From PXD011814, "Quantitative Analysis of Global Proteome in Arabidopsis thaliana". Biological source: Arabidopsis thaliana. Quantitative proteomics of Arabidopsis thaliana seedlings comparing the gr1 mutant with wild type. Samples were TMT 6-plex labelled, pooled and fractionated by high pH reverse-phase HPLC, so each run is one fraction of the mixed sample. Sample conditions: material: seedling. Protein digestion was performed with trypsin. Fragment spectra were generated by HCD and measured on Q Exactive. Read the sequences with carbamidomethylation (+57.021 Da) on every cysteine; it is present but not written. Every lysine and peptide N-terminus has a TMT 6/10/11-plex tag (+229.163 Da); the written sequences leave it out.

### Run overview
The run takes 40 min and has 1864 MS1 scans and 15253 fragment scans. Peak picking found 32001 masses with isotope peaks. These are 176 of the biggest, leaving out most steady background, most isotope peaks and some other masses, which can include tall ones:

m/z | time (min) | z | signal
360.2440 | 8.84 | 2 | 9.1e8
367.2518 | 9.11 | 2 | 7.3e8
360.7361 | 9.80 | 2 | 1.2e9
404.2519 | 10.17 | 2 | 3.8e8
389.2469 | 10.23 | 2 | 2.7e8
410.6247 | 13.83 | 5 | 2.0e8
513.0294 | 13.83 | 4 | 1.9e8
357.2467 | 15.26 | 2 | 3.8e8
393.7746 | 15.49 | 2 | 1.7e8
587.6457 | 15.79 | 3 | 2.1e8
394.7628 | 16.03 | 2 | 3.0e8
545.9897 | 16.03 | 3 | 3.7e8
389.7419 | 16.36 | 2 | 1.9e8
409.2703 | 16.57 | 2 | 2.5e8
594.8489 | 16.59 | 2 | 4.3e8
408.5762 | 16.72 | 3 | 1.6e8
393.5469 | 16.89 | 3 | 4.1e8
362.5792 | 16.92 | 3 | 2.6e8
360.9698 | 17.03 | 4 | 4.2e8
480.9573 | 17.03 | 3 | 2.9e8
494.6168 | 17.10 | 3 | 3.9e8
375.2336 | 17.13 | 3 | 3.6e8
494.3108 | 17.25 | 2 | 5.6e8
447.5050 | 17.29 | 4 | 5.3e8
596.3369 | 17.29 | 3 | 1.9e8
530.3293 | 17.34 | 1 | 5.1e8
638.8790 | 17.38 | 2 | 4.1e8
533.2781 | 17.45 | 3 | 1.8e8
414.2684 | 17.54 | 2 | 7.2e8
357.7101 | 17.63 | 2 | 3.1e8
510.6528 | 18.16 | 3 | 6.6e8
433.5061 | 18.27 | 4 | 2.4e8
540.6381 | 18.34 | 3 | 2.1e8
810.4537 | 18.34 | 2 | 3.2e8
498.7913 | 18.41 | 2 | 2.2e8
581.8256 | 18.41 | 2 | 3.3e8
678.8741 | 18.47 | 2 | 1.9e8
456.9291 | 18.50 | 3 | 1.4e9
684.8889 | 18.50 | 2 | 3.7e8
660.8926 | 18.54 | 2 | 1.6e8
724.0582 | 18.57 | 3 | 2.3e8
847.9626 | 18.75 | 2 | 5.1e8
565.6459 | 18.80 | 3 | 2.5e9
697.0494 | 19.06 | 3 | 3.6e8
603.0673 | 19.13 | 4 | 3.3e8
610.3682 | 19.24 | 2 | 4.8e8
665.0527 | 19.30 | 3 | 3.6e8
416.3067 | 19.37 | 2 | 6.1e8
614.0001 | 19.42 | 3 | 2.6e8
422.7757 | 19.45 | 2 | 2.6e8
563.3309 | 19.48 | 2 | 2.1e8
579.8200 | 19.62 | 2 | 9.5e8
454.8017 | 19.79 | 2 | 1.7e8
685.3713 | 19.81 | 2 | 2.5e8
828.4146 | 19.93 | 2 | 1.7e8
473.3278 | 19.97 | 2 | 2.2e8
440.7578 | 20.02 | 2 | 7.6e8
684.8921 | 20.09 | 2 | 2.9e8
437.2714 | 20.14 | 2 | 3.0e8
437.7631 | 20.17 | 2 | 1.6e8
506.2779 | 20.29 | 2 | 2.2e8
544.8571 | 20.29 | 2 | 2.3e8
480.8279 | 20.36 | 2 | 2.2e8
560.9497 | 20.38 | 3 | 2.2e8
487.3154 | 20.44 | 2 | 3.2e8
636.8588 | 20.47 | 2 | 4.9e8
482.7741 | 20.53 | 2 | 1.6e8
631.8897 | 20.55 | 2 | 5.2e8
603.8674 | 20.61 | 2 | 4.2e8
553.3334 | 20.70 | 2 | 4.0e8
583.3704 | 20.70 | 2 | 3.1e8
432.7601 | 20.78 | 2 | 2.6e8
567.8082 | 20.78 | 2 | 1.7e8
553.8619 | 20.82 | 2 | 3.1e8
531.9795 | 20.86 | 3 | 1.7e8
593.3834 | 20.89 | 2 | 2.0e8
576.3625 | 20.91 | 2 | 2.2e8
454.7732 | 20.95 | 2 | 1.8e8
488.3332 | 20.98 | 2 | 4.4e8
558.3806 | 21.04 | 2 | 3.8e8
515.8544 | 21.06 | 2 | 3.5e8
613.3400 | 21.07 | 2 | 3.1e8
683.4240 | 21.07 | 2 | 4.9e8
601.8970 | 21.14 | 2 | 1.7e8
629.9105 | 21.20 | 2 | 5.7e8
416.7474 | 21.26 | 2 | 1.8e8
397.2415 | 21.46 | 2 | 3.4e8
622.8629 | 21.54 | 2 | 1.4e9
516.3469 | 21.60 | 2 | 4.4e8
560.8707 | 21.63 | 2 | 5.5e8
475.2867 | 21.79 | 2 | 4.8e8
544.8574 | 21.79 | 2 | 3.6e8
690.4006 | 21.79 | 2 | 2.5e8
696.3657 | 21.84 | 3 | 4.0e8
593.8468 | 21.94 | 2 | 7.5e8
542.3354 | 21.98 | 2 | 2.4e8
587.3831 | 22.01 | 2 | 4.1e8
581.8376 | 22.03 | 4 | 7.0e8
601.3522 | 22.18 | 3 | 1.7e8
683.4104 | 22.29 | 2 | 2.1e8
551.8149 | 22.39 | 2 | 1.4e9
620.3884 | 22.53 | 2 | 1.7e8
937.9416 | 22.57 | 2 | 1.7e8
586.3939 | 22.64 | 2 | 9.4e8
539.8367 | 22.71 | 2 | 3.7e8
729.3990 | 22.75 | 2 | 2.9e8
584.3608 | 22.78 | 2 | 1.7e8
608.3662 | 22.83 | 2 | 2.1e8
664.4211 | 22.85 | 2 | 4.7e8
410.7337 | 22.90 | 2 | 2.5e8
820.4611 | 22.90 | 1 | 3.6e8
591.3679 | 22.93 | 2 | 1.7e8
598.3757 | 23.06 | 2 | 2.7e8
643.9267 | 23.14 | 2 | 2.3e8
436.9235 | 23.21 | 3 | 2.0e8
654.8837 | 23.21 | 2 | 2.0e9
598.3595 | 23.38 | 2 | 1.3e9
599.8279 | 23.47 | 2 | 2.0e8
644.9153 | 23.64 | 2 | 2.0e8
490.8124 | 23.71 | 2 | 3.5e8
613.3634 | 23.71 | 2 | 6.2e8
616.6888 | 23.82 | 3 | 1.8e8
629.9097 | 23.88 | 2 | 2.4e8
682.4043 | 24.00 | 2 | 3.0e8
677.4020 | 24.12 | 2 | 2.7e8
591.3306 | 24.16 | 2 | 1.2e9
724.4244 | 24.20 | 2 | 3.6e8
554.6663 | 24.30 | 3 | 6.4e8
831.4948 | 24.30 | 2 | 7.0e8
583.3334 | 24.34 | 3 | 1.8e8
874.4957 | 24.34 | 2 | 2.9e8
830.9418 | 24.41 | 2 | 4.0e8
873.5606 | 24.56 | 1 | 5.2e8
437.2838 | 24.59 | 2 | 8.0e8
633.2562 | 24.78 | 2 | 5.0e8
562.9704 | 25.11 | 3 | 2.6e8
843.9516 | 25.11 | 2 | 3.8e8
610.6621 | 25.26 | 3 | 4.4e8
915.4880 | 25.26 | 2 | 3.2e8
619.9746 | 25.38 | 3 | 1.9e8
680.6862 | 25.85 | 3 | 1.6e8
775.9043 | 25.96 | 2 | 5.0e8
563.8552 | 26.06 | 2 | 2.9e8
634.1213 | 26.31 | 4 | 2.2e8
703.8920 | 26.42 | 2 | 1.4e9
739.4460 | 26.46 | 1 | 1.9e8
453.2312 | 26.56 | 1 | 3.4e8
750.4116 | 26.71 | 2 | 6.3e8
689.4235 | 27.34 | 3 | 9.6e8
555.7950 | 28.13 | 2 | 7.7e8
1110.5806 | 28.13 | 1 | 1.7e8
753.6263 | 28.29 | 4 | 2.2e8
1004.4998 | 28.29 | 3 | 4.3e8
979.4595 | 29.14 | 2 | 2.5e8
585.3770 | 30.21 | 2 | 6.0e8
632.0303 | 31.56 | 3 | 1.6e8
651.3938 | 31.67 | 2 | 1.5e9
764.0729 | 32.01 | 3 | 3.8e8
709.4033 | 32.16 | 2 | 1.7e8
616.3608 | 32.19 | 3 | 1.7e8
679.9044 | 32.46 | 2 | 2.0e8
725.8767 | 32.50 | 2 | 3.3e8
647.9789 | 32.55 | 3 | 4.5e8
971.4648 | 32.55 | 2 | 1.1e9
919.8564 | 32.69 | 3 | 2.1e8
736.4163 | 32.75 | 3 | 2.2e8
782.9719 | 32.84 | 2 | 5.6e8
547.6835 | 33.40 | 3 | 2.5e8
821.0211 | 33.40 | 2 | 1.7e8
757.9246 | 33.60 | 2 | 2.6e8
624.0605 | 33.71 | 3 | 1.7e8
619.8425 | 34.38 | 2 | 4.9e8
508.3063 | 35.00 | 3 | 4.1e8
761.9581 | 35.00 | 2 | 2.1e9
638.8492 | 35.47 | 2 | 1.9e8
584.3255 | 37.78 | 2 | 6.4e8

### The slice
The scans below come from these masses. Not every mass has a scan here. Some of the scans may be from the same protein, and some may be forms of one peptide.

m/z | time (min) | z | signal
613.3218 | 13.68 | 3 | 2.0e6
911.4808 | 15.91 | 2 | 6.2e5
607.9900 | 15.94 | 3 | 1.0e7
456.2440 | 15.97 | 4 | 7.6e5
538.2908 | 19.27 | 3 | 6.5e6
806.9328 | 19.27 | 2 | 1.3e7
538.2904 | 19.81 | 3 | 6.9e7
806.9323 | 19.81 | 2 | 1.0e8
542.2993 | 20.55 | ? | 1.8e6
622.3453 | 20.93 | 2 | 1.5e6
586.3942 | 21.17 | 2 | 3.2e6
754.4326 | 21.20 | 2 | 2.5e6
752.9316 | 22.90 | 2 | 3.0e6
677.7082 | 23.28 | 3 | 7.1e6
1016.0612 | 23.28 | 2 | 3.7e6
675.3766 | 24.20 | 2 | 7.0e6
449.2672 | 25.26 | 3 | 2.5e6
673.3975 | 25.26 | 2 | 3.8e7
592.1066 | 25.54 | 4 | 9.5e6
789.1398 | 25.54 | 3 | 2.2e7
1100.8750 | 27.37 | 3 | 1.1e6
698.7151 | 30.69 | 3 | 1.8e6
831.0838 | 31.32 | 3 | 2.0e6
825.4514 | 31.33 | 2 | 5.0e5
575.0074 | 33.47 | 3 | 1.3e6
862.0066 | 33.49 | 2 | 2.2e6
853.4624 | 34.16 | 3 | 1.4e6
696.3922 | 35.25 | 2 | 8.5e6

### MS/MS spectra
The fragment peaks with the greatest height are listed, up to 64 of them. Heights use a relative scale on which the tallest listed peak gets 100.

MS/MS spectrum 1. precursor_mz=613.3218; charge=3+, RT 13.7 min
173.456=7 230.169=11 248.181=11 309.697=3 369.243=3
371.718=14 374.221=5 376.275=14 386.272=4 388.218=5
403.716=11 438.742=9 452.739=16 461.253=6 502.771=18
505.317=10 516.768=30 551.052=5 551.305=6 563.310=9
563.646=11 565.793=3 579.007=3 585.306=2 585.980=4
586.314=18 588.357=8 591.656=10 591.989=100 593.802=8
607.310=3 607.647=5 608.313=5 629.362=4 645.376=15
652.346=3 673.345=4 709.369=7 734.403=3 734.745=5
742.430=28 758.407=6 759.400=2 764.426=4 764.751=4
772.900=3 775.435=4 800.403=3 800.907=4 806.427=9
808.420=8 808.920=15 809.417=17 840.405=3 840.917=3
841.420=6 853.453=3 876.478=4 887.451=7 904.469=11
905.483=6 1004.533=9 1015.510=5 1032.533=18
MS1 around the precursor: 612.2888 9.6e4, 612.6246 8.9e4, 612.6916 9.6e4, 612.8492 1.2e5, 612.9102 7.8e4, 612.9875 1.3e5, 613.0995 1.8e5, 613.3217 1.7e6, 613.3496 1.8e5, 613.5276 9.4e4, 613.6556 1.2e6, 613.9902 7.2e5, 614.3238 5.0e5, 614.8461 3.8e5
Fragment ions:
230.169,cleaved tag
371.718,y5-CH4SO^2
376.275,y1
386.272,b1
388.218,b4^2
403.716,y5^2
452.739,b5^2
505.317,y2
516.768,b6^2
588.357,y3-CH4SO
591.989,parent-CH4SO^3
593.802,b8^2
607.647,parent-NH3^3
629.362,b3-NH3
645.376,y4-CH4SO
652.346,y3
709.369,y4
742.430,y5-CH4SO
758.407,b4-NH3
775.435,b4
806.427,y5
876.478,a5
887.451,b5-NH3
904.469,b5
1004.533,a6
1015.510,b6-NH3
1032.533,b6
Shortlist:
* RPYEEQPGM[Oxidation]EK, 0.99

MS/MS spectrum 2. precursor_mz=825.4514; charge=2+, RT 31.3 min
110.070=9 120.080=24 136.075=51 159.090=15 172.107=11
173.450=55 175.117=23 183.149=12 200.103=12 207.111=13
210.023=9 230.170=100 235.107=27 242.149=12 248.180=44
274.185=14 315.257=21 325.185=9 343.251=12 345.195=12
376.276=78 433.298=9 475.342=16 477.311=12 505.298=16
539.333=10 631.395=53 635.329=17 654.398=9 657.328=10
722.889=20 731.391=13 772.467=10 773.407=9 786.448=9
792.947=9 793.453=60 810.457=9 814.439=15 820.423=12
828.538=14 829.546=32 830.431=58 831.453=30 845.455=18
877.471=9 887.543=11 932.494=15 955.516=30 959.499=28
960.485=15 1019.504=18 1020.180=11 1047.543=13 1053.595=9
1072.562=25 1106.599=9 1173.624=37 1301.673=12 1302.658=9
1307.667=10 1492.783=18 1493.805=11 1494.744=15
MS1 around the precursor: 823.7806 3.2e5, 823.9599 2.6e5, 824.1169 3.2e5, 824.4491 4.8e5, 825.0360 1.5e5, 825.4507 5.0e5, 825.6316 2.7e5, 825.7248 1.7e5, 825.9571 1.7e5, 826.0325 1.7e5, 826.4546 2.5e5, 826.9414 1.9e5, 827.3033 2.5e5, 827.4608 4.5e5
Fragment ions:
159.090,immonium W
230.170,cleaved tag
315.257,a1
343.251,b1
376.276,y1
433.298,y2
631.395,y4
654.398,b4-CH4SO
793.453,parent-CH4SO^2
932.494,y6
1019.504,b6
1047.543,y7
1307.667,y9
Shortlist:
* IM[Oxidation]LDWDPTGK, 0.98

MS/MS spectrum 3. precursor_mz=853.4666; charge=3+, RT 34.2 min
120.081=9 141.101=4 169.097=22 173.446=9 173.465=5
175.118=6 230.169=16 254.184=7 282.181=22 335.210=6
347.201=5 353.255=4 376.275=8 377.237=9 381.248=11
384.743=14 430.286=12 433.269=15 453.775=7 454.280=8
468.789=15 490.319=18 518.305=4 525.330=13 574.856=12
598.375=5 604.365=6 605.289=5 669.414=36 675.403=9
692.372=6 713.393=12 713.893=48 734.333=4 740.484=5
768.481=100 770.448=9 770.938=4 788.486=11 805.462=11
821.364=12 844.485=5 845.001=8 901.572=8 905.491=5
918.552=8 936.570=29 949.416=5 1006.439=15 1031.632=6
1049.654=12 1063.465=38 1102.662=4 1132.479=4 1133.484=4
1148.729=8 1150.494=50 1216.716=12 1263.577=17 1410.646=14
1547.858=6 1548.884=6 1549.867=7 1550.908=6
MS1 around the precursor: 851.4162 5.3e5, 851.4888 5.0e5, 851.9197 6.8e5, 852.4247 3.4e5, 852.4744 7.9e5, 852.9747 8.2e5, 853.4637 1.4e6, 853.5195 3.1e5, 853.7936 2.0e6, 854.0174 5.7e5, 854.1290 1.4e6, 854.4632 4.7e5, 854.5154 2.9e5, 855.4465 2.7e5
Fragment ions:
120.081,immonium F
141.101,int PA-CO
169.097,int PA
175.118,y1
230.169,cleaved tag
282.181,int PAI
347.201,y3
381.248,int VPAI
430.286,b2
598.375,b4
605.289,y5
669.414,b5
734.333,y6
740.484,a6
768.481,b6
821.364,y7
918.552,b8-H2O
936.570,b8
949.416,y8
1006.439,y9
1049.654,b9
1063.465,y10
1132.479,y11-H2O
1133.484,y11-H2O 13C
1148.729,b10
1150.494,y11
1263.577,y12
1410.646,y13
Shortlist:
* TVPAAVPAIVFLSGGQSEEEATR, 0.90

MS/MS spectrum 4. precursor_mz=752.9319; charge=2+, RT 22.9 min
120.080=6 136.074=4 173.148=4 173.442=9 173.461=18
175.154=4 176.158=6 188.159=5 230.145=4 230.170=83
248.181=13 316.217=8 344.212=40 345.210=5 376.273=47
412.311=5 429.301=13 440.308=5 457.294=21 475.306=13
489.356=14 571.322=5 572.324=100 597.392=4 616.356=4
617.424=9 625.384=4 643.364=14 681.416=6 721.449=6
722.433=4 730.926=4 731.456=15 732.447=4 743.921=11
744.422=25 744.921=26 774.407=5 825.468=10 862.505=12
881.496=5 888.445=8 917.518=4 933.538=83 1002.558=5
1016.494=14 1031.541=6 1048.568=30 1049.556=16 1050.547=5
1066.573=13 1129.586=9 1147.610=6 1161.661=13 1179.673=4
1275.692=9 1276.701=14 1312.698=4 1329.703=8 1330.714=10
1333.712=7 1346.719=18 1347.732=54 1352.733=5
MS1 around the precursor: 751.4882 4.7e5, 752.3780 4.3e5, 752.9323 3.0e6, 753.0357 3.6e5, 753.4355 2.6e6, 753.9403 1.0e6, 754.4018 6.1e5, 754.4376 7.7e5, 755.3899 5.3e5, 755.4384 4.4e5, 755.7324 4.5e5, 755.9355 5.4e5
Fragment ions:
230.170,cleaved tag
316.217,a1
344.212,b1
376.273,y1
429.301,a2
457.294,b2
489.356,y2
572.324,b3
617.424,y3
643.364,b4
731.456,y4
743.921,parent-H2O^2
744.422,parent-NH3^2
744.921,parent-NH3^2 13C
774.407,b5
862.505,y5
888.445,b6
933.538,y6
1016.494,b7
1031.541,y7-NH3
1048.568,y7
1129.586,b8
1161.661,y8
Shortlist:
* NLN[Deamidated]AMNQLK, 0.99

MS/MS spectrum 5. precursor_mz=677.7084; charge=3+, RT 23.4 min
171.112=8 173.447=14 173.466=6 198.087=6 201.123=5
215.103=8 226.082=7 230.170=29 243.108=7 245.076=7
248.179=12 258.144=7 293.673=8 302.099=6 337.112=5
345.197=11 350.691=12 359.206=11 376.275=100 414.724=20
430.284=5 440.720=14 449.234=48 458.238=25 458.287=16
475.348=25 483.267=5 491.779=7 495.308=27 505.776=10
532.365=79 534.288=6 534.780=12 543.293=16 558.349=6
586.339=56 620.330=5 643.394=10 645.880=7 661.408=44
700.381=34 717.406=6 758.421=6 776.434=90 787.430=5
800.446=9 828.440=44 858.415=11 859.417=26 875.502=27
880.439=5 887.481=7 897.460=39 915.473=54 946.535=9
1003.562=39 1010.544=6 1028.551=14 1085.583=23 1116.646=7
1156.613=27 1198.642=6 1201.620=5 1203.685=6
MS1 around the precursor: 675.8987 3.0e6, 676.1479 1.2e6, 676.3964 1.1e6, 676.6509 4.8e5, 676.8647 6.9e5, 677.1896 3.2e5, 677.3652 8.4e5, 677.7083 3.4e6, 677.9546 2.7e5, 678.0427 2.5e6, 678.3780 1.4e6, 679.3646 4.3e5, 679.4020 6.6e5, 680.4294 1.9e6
Fragment ions:
171.112,int LG
201.123,int SL
215.103,int VD
230.170,cleaved tag
243.108,int QN
245.076,int DE
258.144,int SLG
302.099,int DEG
345.197,b1
376.275,y1
430.284,a2
475.348,y2
532.365,y3
558.349,a3
586.339,b3
643.394,y4-H2O
661.408,y4
700.381,b4
758.421,y5-H2O
776.434,y5
800.446,a5
828.440,b5
875.502,y6
887.481,a6
897.460,b6-H2O
915.473,b6
946.535,y7
1003.562,y8
1010.544,b7-H2O
1028.551,b7
1085.583,b8
1116.646,y9
1156.613,b9
1203.685,y10
Shortlist:
* DLQNQSLGAVDEGVK, 0.99

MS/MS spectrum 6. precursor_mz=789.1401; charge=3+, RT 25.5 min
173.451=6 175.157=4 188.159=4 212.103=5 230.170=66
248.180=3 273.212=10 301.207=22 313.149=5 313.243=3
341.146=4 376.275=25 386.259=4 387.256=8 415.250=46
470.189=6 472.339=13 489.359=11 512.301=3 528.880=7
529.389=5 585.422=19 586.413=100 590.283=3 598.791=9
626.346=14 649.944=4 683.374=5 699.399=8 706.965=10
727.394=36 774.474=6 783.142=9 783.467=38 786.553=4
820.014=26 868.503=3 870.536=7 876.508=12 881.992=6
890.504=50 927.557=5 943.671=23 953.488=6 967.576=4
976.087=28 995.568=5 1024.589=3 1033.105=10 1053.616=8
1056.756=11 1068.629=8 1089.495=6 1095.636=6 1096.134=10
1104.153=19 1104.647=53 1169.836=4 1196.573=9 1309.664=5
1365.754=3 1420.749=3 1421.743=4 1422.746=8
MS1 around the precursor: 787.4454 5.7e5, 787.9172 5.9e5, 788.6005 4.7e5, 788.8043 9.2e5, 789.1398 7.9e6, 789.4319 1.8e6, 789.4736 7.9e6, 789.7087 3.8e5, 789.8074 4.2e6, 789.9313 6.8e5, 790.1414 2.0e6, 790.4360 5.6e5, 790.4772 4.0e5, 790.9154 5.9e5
Fragment ions:
212.103,int NP
230.170,cleaved tag
273.212,a1
301.207,b1
313.149,int PNT
341.146,int PEN
376.275,y1
387.256,a2
415.250,b2
470.189,int PENE
472.339,y4^2
489.359,y2
512.301,b3
528.880,y5^2
585.422,y6^2
586.413,y3
626.346,b4
649.944,y7^2
699.399,a5
706.965,y8^2
727.394,b5
783.142,parent-H2O^3
783.467,parent-NH3^3
820.014,y10^2
870.536,y11^2
881.992,b12-NH3^2
890.504,b12^2
927.557,y12^2
943.671,y4
953.488,b7
967.576,y13-NH3^2
976.087,y13^2
995.568,b14^2
1024.589,y14-NH3^2
1033.105,y14^2
1056.756,y5
1169.836,y6
1196.573,b9
1309.664,b10
1422.746,b11
Shortlist:
* ANPNTPENELLKPLK, 0.99

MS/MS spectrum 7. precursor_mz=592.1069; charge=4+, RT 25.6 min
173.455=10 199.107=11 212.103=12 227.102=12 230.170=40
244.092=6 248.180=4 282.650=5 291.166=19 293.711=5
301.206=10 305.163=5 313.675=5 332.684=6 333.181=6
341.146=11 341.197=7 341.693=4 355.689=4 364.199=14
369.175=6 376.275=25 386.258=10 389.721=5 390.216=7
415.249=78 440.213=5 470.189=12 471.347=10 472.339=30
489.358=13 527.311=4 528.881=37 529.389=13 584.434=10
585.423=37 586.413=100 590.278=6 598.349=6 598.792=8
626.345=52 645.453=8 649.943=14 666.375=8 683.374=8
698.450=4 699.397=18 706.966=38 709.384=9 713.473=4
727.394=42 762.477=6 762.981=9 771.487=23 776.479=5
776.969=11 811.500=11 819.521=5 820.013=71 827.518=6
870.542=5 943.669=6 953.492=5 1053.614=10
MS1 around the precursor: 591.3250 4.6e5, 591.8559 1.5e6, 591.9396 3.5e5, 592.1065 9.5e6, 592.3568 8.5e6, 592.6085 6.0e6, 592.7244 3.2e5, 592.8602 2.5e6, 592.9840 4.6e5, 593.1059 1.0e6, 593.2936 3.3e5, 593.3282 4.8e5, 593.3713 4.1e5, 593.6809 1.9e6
Same neutral mass as scan 6, in a different charge state and at about the same time. Shared peaks include that scan's y4, y4^2, y5^2, y6^2, y7^2, y8^2, y10^2 and y11^2.
Fragment ions:
199.107,int TP
212.103,int NP
227.102,int PE
230.170,cleaved tag
244.092,int EN
293.711,y3^2
301.206,b1
341.146,int PEN
376.275,y1
415.249,b2
470.189,int PENE
471.347,y2-H2O
472.339,y4^2
489.358,y2
528.881,y5^2
584.434,int LLK
585.423,y6^2
586.413,y3
598.349,a4
626.345,b4
649.943,y7^2
698.450,y8-NH3^2
699.397,a5
706.966,y8^2
709.384,b5-H2O
713.473,int ELLK
727.394,b5
762.477,y9-H2O^2
762.981,y9-H2O^2 13C
771.487,y9^2
811.500,y10-NH3^2
820.013,y10^2
870.542,y11^2
943.669,y4
953.492,b7
Shortlist:
* ANPNTPENELLKPLK, 0.99

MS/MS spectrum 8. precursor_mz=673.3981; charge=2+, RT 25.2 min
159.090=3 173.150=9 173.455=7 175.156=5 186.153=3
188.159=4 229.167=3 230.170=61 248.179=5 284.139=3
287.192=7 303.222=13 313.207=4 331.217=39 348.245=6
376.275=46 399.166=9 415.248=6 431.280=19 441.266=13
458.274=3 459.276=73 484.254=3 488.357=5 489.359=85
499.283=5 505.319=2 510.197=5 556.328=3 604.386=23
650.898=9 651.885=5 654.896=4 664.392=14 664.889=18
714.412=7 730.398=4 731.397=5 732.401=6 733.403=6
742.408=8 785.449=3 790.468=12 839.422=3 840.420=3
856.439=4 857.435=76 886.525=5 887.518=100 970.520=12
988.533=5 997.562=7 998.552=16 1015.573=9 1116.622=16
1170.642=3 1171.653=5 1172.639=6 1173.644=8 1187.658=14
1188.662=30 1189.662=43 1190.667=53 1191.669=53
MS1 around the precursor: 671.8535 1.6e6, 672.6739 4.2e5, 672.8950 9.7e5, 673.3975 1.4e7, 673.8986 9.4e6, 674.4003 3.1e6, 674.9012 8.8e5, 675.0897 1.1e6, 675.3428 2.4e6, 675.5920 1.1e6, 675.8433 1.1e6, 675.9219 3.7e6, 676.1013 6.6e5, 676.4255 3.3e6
Fragment ions:
159.090,immonium W
230.170,cleaved tag
284.139,int PW
303.222,a1
331.217,b1
376.275,y1
399.166,int PWD
431.280,a2
441.266,b2-H2O
459.276,b2
489.359,y2
499.283,y6-H2O^2
556.328,b3
604.386,y3
664.392,parent-H2O^2
664.889,parent-NH3^2
714.412,a4
742.408,b4
790.468,y4
839.422,b5-H2O
857.435,b5
887.518,y5
970.520,b6
997.562,y6-H2O
998.552,y6-NH3
1015.573,y6
Shortlist:
* TQPWDIK, 0.99

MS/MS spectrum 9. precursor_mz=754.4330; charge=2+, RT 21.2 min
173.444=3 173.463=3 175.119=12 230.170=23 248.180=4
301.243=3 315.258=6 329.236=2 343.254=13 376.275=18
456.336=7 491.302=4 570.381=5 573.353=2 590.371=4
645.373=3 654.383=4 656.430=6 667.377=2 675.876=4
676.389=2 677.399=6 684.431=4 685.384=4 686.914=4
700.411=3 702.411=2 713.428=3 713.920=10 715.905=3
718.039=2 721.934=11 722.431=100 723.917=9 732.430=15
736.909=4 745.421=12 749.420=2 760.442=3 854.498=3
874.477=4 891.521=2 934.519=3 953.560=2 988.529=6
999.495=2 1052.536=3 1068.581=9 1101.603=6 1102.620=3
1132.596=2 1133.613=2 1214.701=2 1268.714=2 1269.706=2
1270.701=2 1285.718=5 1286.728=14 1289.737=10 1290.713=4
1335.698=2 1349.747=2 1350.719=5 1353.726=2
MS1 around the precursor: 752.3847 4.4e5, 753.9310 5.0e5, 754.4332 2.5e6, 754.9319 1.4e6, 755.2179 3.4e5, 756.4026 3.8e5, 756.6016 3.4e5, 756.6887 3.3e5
Fragment ions:
230.170,cleaved tag
315.258,a1
343.254,b1
376.275,y1
456.336,b2
491.302,y2
570.381,b3
590.371,y3
656.430,a4
677.399,y4
684.431,b4
722.431,parent-CH4SO^2
745.421,parent-H2O^2
760.442,y5-CH4SO
874.477,y6-CH4SO
953.560,b7-CH4SO
988.529,y7-CH4SO
1052.536,y7
1068.581,b8-CH4SO
1101.603,y8-CH4SO
1132.596,b8
Shortlist:
* LLNNM[Oxidation]SVDK, 0.99

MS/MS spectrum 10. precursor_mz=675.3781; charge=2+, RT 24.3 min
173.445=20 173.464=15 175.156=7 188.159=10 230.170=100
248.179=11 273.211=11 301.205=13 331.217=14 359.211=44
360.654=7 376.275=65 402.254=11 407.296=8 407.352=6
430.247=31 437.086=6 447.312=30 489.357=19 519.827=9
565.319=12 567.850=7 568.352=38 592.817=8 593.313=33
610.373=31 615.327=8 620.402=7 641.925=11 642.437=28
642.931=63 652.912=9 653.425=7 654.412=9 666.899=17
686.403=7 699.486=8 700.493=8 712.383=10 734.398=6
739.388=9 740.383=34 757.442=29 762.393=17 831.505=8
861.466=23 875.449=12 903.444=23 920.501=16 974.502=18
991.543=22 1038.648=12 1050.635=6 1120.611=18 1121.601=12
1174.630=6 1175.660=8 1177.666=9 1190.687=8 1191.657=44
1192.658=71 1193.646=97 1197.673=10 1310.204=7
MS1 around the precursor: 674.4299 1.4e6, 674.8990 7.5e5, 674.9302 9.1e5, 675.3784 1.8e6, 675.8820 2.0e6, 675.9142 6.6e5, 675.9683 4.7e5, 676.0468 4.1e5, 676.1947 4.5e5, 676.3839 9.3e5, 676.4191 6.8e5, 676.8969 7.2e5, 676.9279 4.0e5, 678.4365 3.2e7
Fragment ions:
230.170,cleaved tag
331.217,a1
359.211,b1
376.275,y1
402.254,a2
430.247,b2
447.312,y2
565.319,a3
593.313,b3
610.373,y3
712.383,a4
740.383,b4
757.442,y4
875.449,a5
903.444,b5
920.501,y5
974.502,y6-NH3
991.543,y6
Shortlist:
* EAYFYAK, 0.99

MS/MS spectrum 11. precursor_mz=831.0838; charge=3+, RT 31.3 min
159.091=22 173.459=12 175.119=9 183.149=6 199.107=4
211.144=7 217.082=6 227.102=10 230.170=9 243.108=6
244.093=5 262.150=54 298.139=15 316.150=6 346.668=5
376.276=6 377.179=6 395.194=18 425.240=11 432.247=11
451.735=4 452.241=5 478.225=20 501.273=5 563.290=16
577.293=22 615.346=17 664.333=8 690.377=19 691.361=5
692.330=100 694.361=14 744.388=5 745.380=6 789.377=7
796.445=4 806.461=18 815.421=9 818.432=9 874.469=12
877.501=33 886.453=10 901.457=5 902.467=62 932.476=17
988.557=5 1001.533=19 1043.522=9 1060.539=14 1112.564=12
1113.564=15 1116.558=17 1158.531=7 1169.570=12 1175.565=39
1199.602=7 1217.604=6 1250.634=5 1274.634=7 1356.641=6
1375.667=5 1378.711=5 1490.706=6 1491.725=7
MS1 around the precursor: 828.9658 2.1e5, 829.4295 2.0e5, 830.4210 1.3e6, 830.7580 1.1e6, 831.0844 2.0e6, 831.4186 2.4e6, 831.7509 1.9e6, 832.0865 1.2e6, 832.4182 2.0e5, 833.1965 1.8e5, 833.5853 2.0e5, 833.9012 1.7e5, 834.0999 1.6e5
Fragment ions:
175.119,y1
183.149,int PL-CO
199.107,int EP-CO
211.144,int PL
217.082,int DT
227.102,int EP
230.170,cleaved tag
243.108,int QN
244.093,int DQ
262.150,y2
298.139,int VDT-H2O
316.150,int VDT
377.179,y3
425.240,int PLVD
432.247,b2
478.225,y4
563.290,b3
577.293,y5
664.333,a4
690.377,y6
692.330,b4
789.377,b5
818.432,y7
874.469,a6
902.467,b6
932.476,y8
1001.533,b7
1043.522,y9-NH3
1060.539,y9
1116.558,b8
1158.531,y10-NH3
1175.565,y10
1199.602,b9-H2O
1217.604,b9
1274.634,y11
1375.667,y12
1490.706,y13
Shortlist:
* AMMEPLVDTVDQNQIVTDSR, 0.99
Probable co-eluting peptide: FTSQLAWADAGPEAAEPEITR, 3+, precursor 830.42. Ions: y5 615.346, y6 744.388, b5 806.461, y7 815.421, b6 877.501, y10 1112.564, y11 1169.570

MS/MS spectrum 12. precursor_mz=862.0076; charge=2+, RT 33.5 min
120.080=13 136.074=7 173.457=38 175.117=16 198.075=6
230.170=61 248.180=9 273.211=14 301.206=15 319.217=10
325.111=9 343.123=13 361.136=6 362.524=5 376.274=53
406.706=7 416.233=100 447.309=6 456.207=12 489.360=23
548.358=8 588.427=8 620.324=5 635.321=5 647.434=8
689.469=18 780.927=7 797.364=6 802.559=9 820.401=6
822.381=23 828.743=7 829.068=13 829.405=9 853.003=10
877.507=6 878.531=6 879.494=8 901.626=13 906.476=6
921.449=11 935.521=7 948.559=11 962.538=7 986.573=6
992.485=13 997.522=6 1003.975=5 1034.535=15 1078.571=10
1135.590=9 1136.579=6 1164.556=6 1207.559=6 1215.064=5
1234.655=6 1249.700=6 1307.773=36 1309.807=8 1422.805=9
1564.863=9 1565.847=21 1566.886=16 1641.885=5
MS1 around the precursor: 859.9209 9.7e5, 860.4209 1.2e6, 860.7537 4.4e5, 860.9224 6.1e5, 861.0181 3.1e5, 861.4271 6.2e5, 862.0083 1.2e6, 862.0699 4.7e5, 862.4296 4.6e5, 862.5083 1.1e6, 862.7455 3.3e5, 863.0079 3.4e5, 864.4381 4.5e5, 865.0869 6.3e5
Fragment ions:
120.080,immonium F
230.170,cleaved tag
273.211,a1
301.206,b1
376.274,y1
416.233,b2
489.360,y2
588.427,y3
620.324,b4
689.469,y4
802.559,y5
822.381,b6
853.003,parent-H2O^2
901.626,y6
921.449,b7
1034.535,b8
1135.590,b9
1234.655,b10
1307.773,y10
1422.805,y11
Shortlist:
* AN[Deamidated]GFSDVITVLK, 0.99

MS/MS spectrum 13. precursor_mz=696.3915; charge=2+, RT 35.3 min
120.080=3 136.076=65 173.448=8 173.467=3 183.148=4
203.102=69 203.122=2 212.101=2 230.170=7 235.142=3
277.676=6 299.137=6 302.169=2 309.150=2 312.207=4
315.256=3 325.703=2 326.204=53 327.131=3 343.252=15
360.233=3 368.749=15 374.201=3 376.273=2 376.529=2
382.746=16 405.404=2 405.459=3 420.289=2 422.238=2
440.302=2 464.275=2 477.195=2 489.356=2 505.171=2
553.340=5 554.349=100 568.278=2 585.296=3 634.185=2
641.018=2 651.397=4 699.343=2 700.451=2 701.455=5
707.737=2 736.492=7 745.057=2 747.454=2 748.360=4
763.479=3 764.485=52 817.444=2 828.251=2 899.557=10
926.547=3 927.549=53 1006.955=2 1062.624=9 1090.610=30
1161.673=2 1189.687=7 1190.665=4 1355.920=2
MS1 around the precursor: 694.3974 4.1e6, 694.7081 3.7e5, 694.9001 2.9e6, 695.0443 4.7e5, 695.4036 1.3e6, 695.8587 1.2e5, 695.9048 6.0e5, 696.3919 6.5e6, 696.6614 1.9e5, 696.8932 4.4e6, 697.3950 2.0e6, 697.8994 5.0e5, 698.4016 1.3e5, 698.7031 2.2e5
Fragment ions:
136.076,immonium Y
203.102,y2
212.101,int PN
230.170,cleaved tag
299.137,int YY-CO
302.169,y3
315.256,a1
327.131,int YY
343.252,b1
422.238,int PNPL
440.302,b2
554.349,b3
651.397,b4
736.492,a5
747.454,b5-NH3
748.360,int PNPLYY
764.485,b5
899.557,a6
927.549,b6
1090.610,b7
1189.687,b8
Shortlist:
* LPNPLYYVPS, 0.99

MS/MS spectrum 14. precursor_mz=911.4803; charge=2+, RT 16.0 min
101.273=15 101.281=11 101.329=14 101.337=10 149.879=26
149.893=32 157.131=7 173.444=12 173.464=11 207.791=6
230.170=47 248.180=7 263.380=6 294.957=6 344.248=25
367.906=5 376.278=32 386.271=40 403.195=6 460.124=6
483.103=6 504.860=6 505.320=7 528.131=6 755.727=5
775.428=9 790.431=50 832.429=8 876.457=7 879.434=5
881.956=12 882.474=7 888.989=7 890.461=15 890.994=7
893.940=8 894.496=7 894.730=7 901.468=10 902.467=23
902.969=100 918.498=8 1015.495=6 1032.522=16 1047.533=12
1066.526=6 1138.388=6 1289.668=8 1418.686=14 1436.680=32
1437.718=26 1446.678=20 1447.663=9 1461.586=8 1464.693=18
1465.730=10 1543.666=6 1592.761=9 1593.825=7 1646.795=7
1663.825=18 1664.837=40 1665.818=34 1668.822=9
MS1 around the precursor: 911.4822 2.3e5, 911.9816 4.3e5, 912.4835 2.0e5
Relative to scan 1, this peptide measures about 16.00 Da lighter. The peaks in common include scan 1's b1, b4, b6, y1 and y2. Moved by the same mass: that scan's y5 to 790.431.
Fragment ions:
230.170,cleaved tag
376.278,y1
386.271,b1
505.320,y2
775.428,b4
790.431,y5
901.468,y6-NH3
902.467,parent-H2O^2
902.969,parent-NH3^2
918.498,y6
1015.495,b6-NH3
1032.522,b6
1047.533,y7
1418.686,y10-H2O
1436.680,y10
1446.678,b10
Shortlist:
* RPYEEQPGMEK, 0.99

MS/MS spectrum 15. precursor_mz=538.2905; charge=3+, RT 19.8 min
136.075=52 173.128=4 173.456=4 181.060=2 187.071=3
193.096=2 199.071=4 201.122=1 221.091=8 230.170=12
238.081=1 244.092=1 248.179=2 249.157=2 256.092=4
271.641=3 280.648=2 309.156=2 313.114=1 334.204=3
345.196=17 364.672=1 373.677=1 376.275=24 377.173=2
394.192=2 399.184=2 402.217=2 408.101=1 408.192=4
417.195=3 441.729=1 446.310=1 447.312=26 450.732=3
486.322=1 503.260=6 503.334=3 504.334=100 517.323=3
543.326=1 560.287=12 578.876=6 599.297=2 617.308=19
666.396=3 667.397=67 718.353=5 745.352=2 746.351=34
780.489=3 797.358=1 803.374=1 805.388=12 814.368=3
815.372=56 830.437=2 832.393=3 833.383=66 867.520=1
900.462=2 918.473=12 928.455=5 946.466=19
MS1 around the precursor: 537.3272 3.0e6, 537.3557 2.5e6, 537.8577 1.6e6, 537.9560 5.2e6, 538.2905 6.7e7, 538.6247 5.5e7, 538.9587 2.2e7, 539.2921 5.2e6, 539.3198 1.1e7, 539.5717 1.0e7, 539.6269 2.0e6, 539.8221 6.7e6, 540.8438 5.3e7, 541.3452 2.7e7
Fragment ions:
136.075,immonium Y
173.128,int SI-CO
187.071,int GE
193.096,int YG-CO
201.122,int SI
221.091,int YG
230.170,cleaved tag
244.092,int GGE
334.204,y4^2
345.196,b1
376.275,y1
402.217,b2
447.312,y2
486.322,y3-H2O
503.260,b3
504.334,y3
560.287,b4
599.297,b5-H2O
617.308,b5
667.397,y4
718.353,a6
746.351,b6
805.388,a7
815.372,b7-H2O
833.383,b7
867.520,y6
918.473,a8
928.455,b8-H2O
946.466,b8
Shortlist:
* N[Deamidated]GTGGESIYGAK, 0.99

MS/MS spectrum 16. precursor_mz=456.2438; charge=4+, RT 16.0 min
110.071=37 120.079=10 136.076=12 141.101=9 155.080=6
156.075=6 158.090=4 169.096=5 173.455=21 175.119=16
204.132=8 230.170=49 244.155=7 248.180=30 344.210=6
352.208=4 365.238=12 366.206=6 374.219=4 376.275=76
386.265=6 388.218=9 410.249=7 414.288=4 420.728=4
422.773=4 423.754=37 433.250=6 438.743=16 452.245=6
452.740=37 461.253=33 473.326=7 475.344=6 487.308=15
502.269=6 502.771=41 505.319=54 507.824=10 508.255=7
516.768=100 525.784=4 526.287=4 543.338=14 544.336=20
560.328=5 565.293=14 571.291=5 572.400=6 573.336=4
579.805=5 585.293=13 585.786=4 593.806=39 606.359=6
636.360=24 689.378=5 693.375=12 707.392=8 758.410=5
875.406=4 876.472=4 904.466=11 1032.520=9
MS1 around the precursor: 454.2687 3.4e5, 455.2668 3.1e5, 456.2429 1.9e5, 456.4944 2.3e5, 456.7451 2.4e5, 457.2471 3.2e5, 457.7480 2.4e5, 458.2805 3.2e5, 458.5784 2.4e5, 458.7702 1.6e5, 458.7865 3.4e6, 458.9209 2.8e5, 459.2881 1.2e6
Same neutral mass as scan 14, in a different charge state and at about the same time. Shared peaks include scan 14's b1, b6, y1 and y2.
Fragment ions:
136.076,immonium Y
155.080,int PG
230.170,cleaved tag
244.155,y2-H2O^2
376.275,y1
386.265,b1
388.218,b4^2
452.740,b5^2
487.308,y2-H2O
505.319,y2
508.255,b6-NH3^2
516.768,b6^2
565.293,b7^2
585.293,b8-NH3^2
593.806,b8^2
636.360,y3
693.375,y4
758.410,b4-NH3
876.472,a5
904.466,b5
1032.520,b6
Shortlist:
* RPYEEQPGMEK, 0.99

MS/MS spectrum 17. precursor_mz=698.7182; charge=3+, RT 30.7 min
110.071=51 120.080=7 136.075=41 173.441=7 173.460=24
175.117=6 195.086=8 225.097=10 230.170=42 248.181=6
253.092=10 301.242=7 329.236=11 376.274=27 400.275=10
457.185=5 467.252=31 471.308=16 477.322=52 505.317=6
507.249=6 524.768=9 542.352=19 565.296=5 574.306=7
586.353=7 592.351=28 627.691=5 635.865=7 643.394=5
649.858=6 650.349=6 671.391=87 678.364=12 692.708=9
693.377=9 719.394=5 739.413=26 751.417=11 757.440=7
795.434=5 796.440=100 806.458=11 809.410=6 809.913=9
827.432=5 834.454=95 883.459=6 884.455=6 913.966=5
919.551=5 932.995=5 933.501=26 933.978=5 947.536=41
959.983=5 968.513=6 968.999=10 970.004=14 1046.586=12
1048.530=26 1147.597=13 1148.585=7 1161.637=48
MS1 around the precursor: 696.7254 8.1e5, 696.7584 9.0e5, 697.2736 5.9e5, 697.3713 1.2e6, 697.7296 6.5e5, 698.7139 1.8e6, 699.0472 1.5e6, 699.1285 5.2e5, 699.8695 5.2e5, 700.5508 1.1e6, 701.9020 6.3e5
Fragment ions:
110.071,immonium H
120.080,immonium F
136.075,immonium Y
195.086,int HG
225.097,int DH-CO
230.170,cleaved tag
253.092,int DH
301.242,a1
329.236,b1
376.274,y1
400.275,b2
457.185,int DHGF
467.252,y6^2
471.308,b3
477.322,y2
524.768,y7^2
542.352,b4
565.296,y8-H2O^2
574.306,y8^2
592.351,y3
643.394,a5
649.858,b10^2
671.391,b5
678.364,b11^2
692.708,parent-H2O^3
739.413,y4
796.440,y5
806.458,a6
809.410,b13^2
809.913,b13^2 13C
834.454,b6
883.459,y14^2
919.551,a7
933.501,y6
947.536,b7
1048.530,y7
1147.597,y8
1161.637,b9
Shortlist:
* VAAAEYIVDHGFDTK, 0.90

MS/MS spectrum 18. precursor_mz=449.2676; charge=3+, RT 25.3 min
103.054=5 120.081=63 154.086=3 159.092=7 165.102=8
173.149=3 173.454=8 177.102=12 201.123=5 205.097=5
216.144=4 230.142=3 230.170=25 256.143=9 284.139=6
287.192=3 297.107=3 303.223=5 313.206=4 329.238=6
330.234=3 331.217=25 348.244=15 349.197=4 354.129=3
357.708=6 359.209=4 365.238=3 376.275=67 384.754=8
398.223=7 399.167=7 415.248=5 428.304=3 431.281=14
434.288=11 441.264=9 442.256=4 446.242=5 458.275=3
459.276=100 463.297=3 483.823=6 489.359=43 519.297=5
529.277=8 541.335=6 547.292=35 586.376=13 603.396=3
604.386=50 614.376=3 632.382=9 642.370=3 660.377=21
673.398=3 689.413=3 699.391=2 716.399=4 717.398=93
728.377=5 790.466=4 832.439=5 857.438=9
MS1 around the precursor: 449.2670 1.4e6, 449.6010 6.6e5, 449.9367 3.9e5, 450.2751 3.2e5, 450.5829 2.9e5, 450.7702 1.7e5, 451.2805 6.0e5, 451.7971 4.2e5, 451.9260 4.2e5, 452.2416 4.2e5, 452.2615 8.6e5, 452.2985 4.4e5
The same neutral mass as scan 8, at another charge and at about the same time. The peaks in common include that scan's b1, b2, b5, y1, y2, y3 and y4.
Fragment ions:
159.092,immonium W
230.170,cleaved tag
256.143,int PW-CO
284.139,int PW
303.223,a1
331.217,b1
376.275,y1
399.167,int PWD
431.281,a2
441.264,b2-H2O
459.276,b2
489.359,y2
586.376,y3-H2O
604.386,y3
673.398,parent^2
790.466,y4
857.438,b5
Shortlist:
* TQPWDIK, 0.99

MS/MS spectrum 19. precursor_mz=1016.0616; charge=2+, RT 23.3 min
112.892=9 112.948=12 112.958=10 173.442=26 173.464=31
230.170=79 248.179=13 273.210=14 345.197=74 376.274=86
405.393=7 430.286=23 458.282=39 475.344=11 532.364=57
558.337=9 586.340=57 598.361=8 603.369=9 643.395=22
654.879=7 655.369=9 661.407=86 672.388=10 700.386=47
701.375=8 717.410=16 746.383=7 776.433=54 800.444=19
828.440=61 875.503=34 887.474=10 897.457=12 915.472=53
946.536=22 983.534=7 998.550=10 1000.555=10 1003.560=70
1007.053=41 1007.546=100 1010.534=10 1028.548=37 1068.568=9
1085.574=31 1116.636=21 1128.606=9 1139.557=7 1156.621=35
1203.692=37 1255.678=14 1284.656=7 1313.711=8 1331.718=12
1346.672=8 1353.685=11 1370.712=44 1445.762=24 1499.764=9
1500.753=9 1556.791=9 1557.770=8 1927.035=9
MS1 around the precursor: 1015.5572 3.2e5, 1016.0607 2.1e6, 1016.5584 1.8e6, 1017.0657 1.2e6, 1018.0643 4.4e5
Same neutral mass as scan 5, at another charge and at about the same time. The peaks in common include scan 5's y3, y4, y5, y6, y7, y8, y9 and y10.
Fragment ions:
230.170,cleaved tag
345.197,b1
376.274,y1
430.286,a2
458.282,b2
475.344,y2
532.364,y3
558.337,a3
586.340,b3
643.395,y4-H2O
661.407,y4
672.388,a4
700.386,b4
776.433,y5
800.444,a5
828.440,b5
875.503,y6
887.474,a6
897.457,b6-H2O
915.472,b6
946.536,y7
1000.555,a7
1003.560,y8
1007.053,parent-H2O^2
1007.546,parent-NH3^2
1010.534,b7-H2O
1028.548,b7
1068.568,b8-NH3
1085.574,b8
1116.636,y9
1156.621,b9
1203.692,y10
1255.678,b10
1313.711,y11-H2O
1331.718,y11
1353.685,b11-NH3
1370.712,b11
1445.762,y12
1499.764,b12
1556.791,b13
Shortlist:
* DLQNQSLGAVDEGVK, 0.99

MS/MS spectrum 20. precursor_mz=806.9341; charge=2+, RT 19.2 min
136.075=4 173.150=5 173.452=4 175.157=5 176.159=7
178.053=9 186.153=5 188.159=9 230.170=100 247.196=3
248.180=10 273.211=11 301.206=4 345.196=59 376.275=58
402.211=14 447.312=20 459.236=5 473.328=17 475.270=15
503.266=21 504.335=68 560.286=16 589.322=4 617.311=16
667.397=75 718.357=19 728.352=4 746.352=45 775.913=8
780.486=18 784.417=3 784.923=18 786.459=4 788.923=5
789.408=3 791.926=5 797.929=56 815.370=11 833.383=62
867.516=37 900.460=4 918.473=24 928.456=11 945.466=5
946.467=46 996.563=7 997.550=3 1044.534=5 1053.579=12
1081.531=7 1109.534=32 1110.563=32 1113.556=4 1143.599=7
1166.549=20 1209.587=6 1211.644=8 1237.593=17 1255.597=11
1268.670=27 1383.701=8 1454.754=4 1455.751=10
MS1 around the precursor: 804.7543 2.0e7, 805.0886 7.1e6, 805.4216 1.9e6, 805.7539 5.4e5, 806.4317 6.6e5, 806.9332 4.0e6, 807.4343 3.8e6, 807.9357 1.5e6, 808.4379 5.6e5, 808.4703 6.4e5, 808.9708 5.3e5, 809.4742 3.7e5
The same neutral mass as scan 15, at another charge. The peaks in common include that scan's b6, b7, b8, y1, y2, y3, y4 and y6.
Fragment ions:
136.075,immonium Y
230.170,cleaved tag
345.196,b1
376.275,y1
447.312,y2
475.270,a3
503.266,b3
504.335,y3
560.286,b4
617.311,b5
667.397,y4
718.357,a6
746.352,b6
780.486,y5
797.929,parent-H2O^2
815.370,b7-H2O
833.383,b7
867.516,y6
918.473,a8
928.456,b8-H2O
946.467,b8
996.563,y7
1053.579,y8
1081.531,a9
1109.534,b9
1166.549,b10
1209.587,a11
1211.644,y10
1237.593,b11
1268.670,y11
Shortlist:
* N[Deamidated]GTGGESIYGAK, 0.99

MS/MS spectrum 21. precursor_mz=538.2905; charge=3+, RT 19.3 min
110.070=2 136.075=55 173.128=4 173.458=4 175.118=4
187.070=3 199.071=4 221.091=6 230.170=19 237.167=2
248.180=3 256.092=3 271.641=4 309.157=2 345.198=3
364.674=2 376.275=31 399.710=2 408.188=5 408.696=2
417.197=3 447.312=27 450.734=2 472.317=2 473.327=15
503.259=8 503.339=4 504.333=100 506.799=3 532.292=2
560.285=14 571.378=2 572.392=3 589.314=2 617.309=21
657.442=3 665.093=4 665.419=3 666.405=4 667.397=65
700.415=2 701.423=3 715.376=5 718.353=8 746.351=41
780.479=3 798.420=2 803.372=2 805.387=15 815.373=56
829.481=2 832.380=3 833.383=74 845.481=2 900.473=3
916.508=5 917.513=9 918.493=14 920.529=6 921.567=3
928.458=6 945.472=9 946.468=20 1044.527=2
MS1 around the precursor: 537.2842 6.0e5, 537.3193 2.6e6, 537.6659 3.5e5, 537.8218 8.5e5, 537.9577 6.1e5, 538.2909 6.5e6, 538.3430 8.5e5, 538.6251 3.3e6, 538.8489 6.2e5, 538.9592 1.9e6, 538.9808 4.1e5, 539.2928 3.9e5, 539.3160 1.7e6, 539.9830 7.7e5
Same precursor as scan 15. Shared peaks include that scan's b5, b6, b7, b8, y1, y2, y3 and y4.
Fragment ions:
136.075,immonium Y
187.070,int GE
221.091,int YG
230.170,cleaved tag
345.198,b1
376.275,y1
447.312,y2
504.333,y3
532.292,a4
560.285,b4
589.314,a5
617.309,b5
667.397,y4
718.353,a6
746.351,b6
780.479,y5
805.387,a7
815.373,b7-H2O
833.383,b7
928.458,b8-H2O
946.468,b8
Shortlist:
* N[Deamidated]GTGGESIYGAK, 0.99

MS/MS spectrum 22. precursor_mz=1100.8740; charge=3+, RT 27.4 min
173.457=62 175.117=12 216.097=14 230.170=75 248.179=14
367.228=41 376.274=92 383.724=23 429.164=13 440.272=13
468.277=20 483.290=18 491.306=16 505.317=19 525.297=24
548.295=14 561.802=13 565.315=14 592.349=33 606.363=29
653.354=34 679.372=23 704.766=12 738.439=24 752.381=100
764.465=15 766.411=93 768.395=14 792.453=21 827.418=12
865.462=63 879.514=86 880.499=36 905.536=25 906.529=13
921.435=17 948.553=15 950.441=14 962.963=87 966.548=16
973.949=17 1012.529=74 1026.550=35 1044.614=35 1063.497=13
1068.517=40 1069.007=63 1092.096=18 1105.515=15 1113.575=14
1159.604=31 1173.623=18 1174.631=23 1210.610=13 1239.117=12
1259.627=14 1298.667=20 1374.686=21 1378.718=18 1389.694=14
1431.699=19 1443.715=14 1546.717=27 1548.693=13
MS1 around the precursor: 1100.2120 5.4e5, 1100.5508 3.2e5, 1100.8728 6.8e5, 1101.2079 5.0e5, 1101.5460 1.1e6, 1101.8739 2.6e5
Fragment ions:
216.097,int NT
230.170,cleaved tag
367.228,b1
376.274,y1
383.724,b6^2
440.272,b7^2
468.277,b2
491.306,y2
525.297,b3
548.295,b9-H2O^2
592.349,y3
653.354,b5
752.381,y4
827.418,b15^2
865.462,y5
879.514,b7
921.435,y14-NH3^2
948.553,b8-H2O
966.548,b8
1012.529,y6
1113.575,b9
1159.604,y7
1298.667,b11
1374.686,y9
1378.718,b13-CH4SO
1431.699,y10
1546.717,y11
Shortlist:
* HTGAGILSM[Oxidation]ANSGPNTN[Deamidated]GSQFFICTDK, 0.85

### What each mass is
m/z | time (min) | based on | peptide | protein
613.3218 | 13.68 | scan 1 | RPYEEQPGM[Oxidation]EK | Selenoprotein O (A0A178U9F5)
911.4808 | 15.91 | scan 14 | RPYEEQPGMEK | Selenoprotein O (A0A178U9F5)
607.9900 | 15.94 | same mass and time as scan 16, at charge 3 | RPYEEQPGMEK | Selenoprotein O (A0A178U9F5)
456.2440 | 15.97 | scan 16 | RPYEEQPGMEK | Selenoprotein O (A0A178U9F5)
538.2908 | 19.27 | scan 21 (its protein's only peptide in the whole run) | N[Deamidated]GTGGESIYGAK | CYP18-4 (or a close relative) (rests on one peptide)
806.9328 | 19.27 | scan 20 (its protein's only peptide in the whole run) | N[Deamidated]GTGGESIYGAK | CYP18-4 (or a close relative) (rests on one peptide)
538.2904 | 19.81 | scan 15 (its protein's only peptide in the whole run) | N[Deamidated]GTGGESIYGAK | CYP18-4 (or a close relative) (rests on one peptide)
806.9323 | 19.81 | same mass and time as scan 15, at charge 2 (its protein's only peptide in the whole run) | N[Deamidated]GTGGESIYGAK | CYP18-4 (or a close relative) (rests on one peptide)
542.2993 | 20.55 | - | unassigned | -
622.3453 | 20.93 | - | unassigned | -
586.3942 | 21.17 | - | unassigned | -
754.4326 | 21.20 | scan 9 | LLNNM[Oxidation]SVDK | Selenoprotein O (A0A178U9F5)
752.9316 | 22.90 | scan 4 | NLN[Deamidated]AMNQLK | FBA6 (or a close relative)
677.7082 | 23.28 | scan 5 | DLQNQSLGAVDEGVK | Selenoprotein O (A0A178U9F5)
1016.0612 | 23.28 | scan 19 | DLQNQSLGAVDEGVK | Selenoprotein O (A0A178U9F5)
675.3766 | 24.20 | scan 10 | EAYFYAK | VSP2 (or a close relative)
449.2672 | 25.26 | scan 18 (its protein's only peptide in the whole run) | TQPWDIK | PSRP6 (rests on one peptide)
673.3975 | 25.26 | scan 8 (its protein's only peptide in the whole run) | TQPWDIK | PSRP6 (rests on one peptide)
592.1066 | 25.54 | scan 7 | ANPNTPENELLKPLK | Selenoprotein O (A0A178U9F5)
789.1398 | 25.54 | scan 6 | ANPNTPENELLKPLK | Selenoprotein O (A0A178U9F5)
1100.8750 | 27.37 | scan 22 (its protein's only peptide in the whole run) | HTGAGILSM[Oxidation]ANSGPNTN[Deamidated]GSQFFICTDK | CYP18-4 (rests on one peptide)
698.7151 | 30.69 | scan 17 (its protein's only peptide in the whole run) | VAAAEYIVDHGFDTK | RAF1.1 (rests on one peptide)
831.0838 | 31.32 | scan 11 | AMMEPLVDTVDQNQIVTDSR | PRMT11
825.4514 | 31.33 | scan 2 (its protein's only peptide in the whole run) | IM[Oxidation]LDWDPTGK | RPS3A (rests on one peptide)
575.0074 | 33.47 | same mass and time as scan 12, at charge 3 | AN[Deamidated]GFSDVITVLK | PRMT11
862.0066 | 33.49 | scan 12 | AN[Deamidated]GFSDVITVLK | PRMT11
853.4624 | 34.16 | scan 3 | TVPAAVPAIVFLSGGQSEEEATR | FBA6 (or a close relative)
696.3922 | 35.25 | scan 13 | LPNPLYYVPS | VSP2 (or a close relative)

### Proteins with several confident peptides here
- Scans 1, 5, 6, 7, 9, 14, 16 and 19: 4 peptides of Selenoprotein O (AXX17_At5g12450, A0A178U9F5). These scans cover residues 73-87, 488-496, 511-525 and 602-612 of its 633 residues.
- Scans 3 and 4: 2 peptides of Fructose-bisphosphate aldolase 6, cytosolic (FBA6, Q9SJQ9). These scans cover residues 254-285 of its 358 residues. Each could also come from a close relative.
- Scans 10 and 13: 2 peptides of Vegetative storage protein 2 (VSP2, O82122). These scans cover residues 98-104 and 256-265 of its 265 residues. Each could also come from a close relative.
- Scans 11 and 12: 2 peptides of Protein arginine N-methyltransferase 1.1 (PRMT11, Q9SU94). These scans cover residues 151-162 and 250-269 of its 390 residues.
- Scans 15, 20, 21 and 22: 2 peptides of Peptidyl-prolyl cis-trans isomerase CYP18-4 (CYP18-4, Q42406). These scans cover residues 78-89 and 99-125 of its 172 residues. 1 of the peptides could also come from a close relative.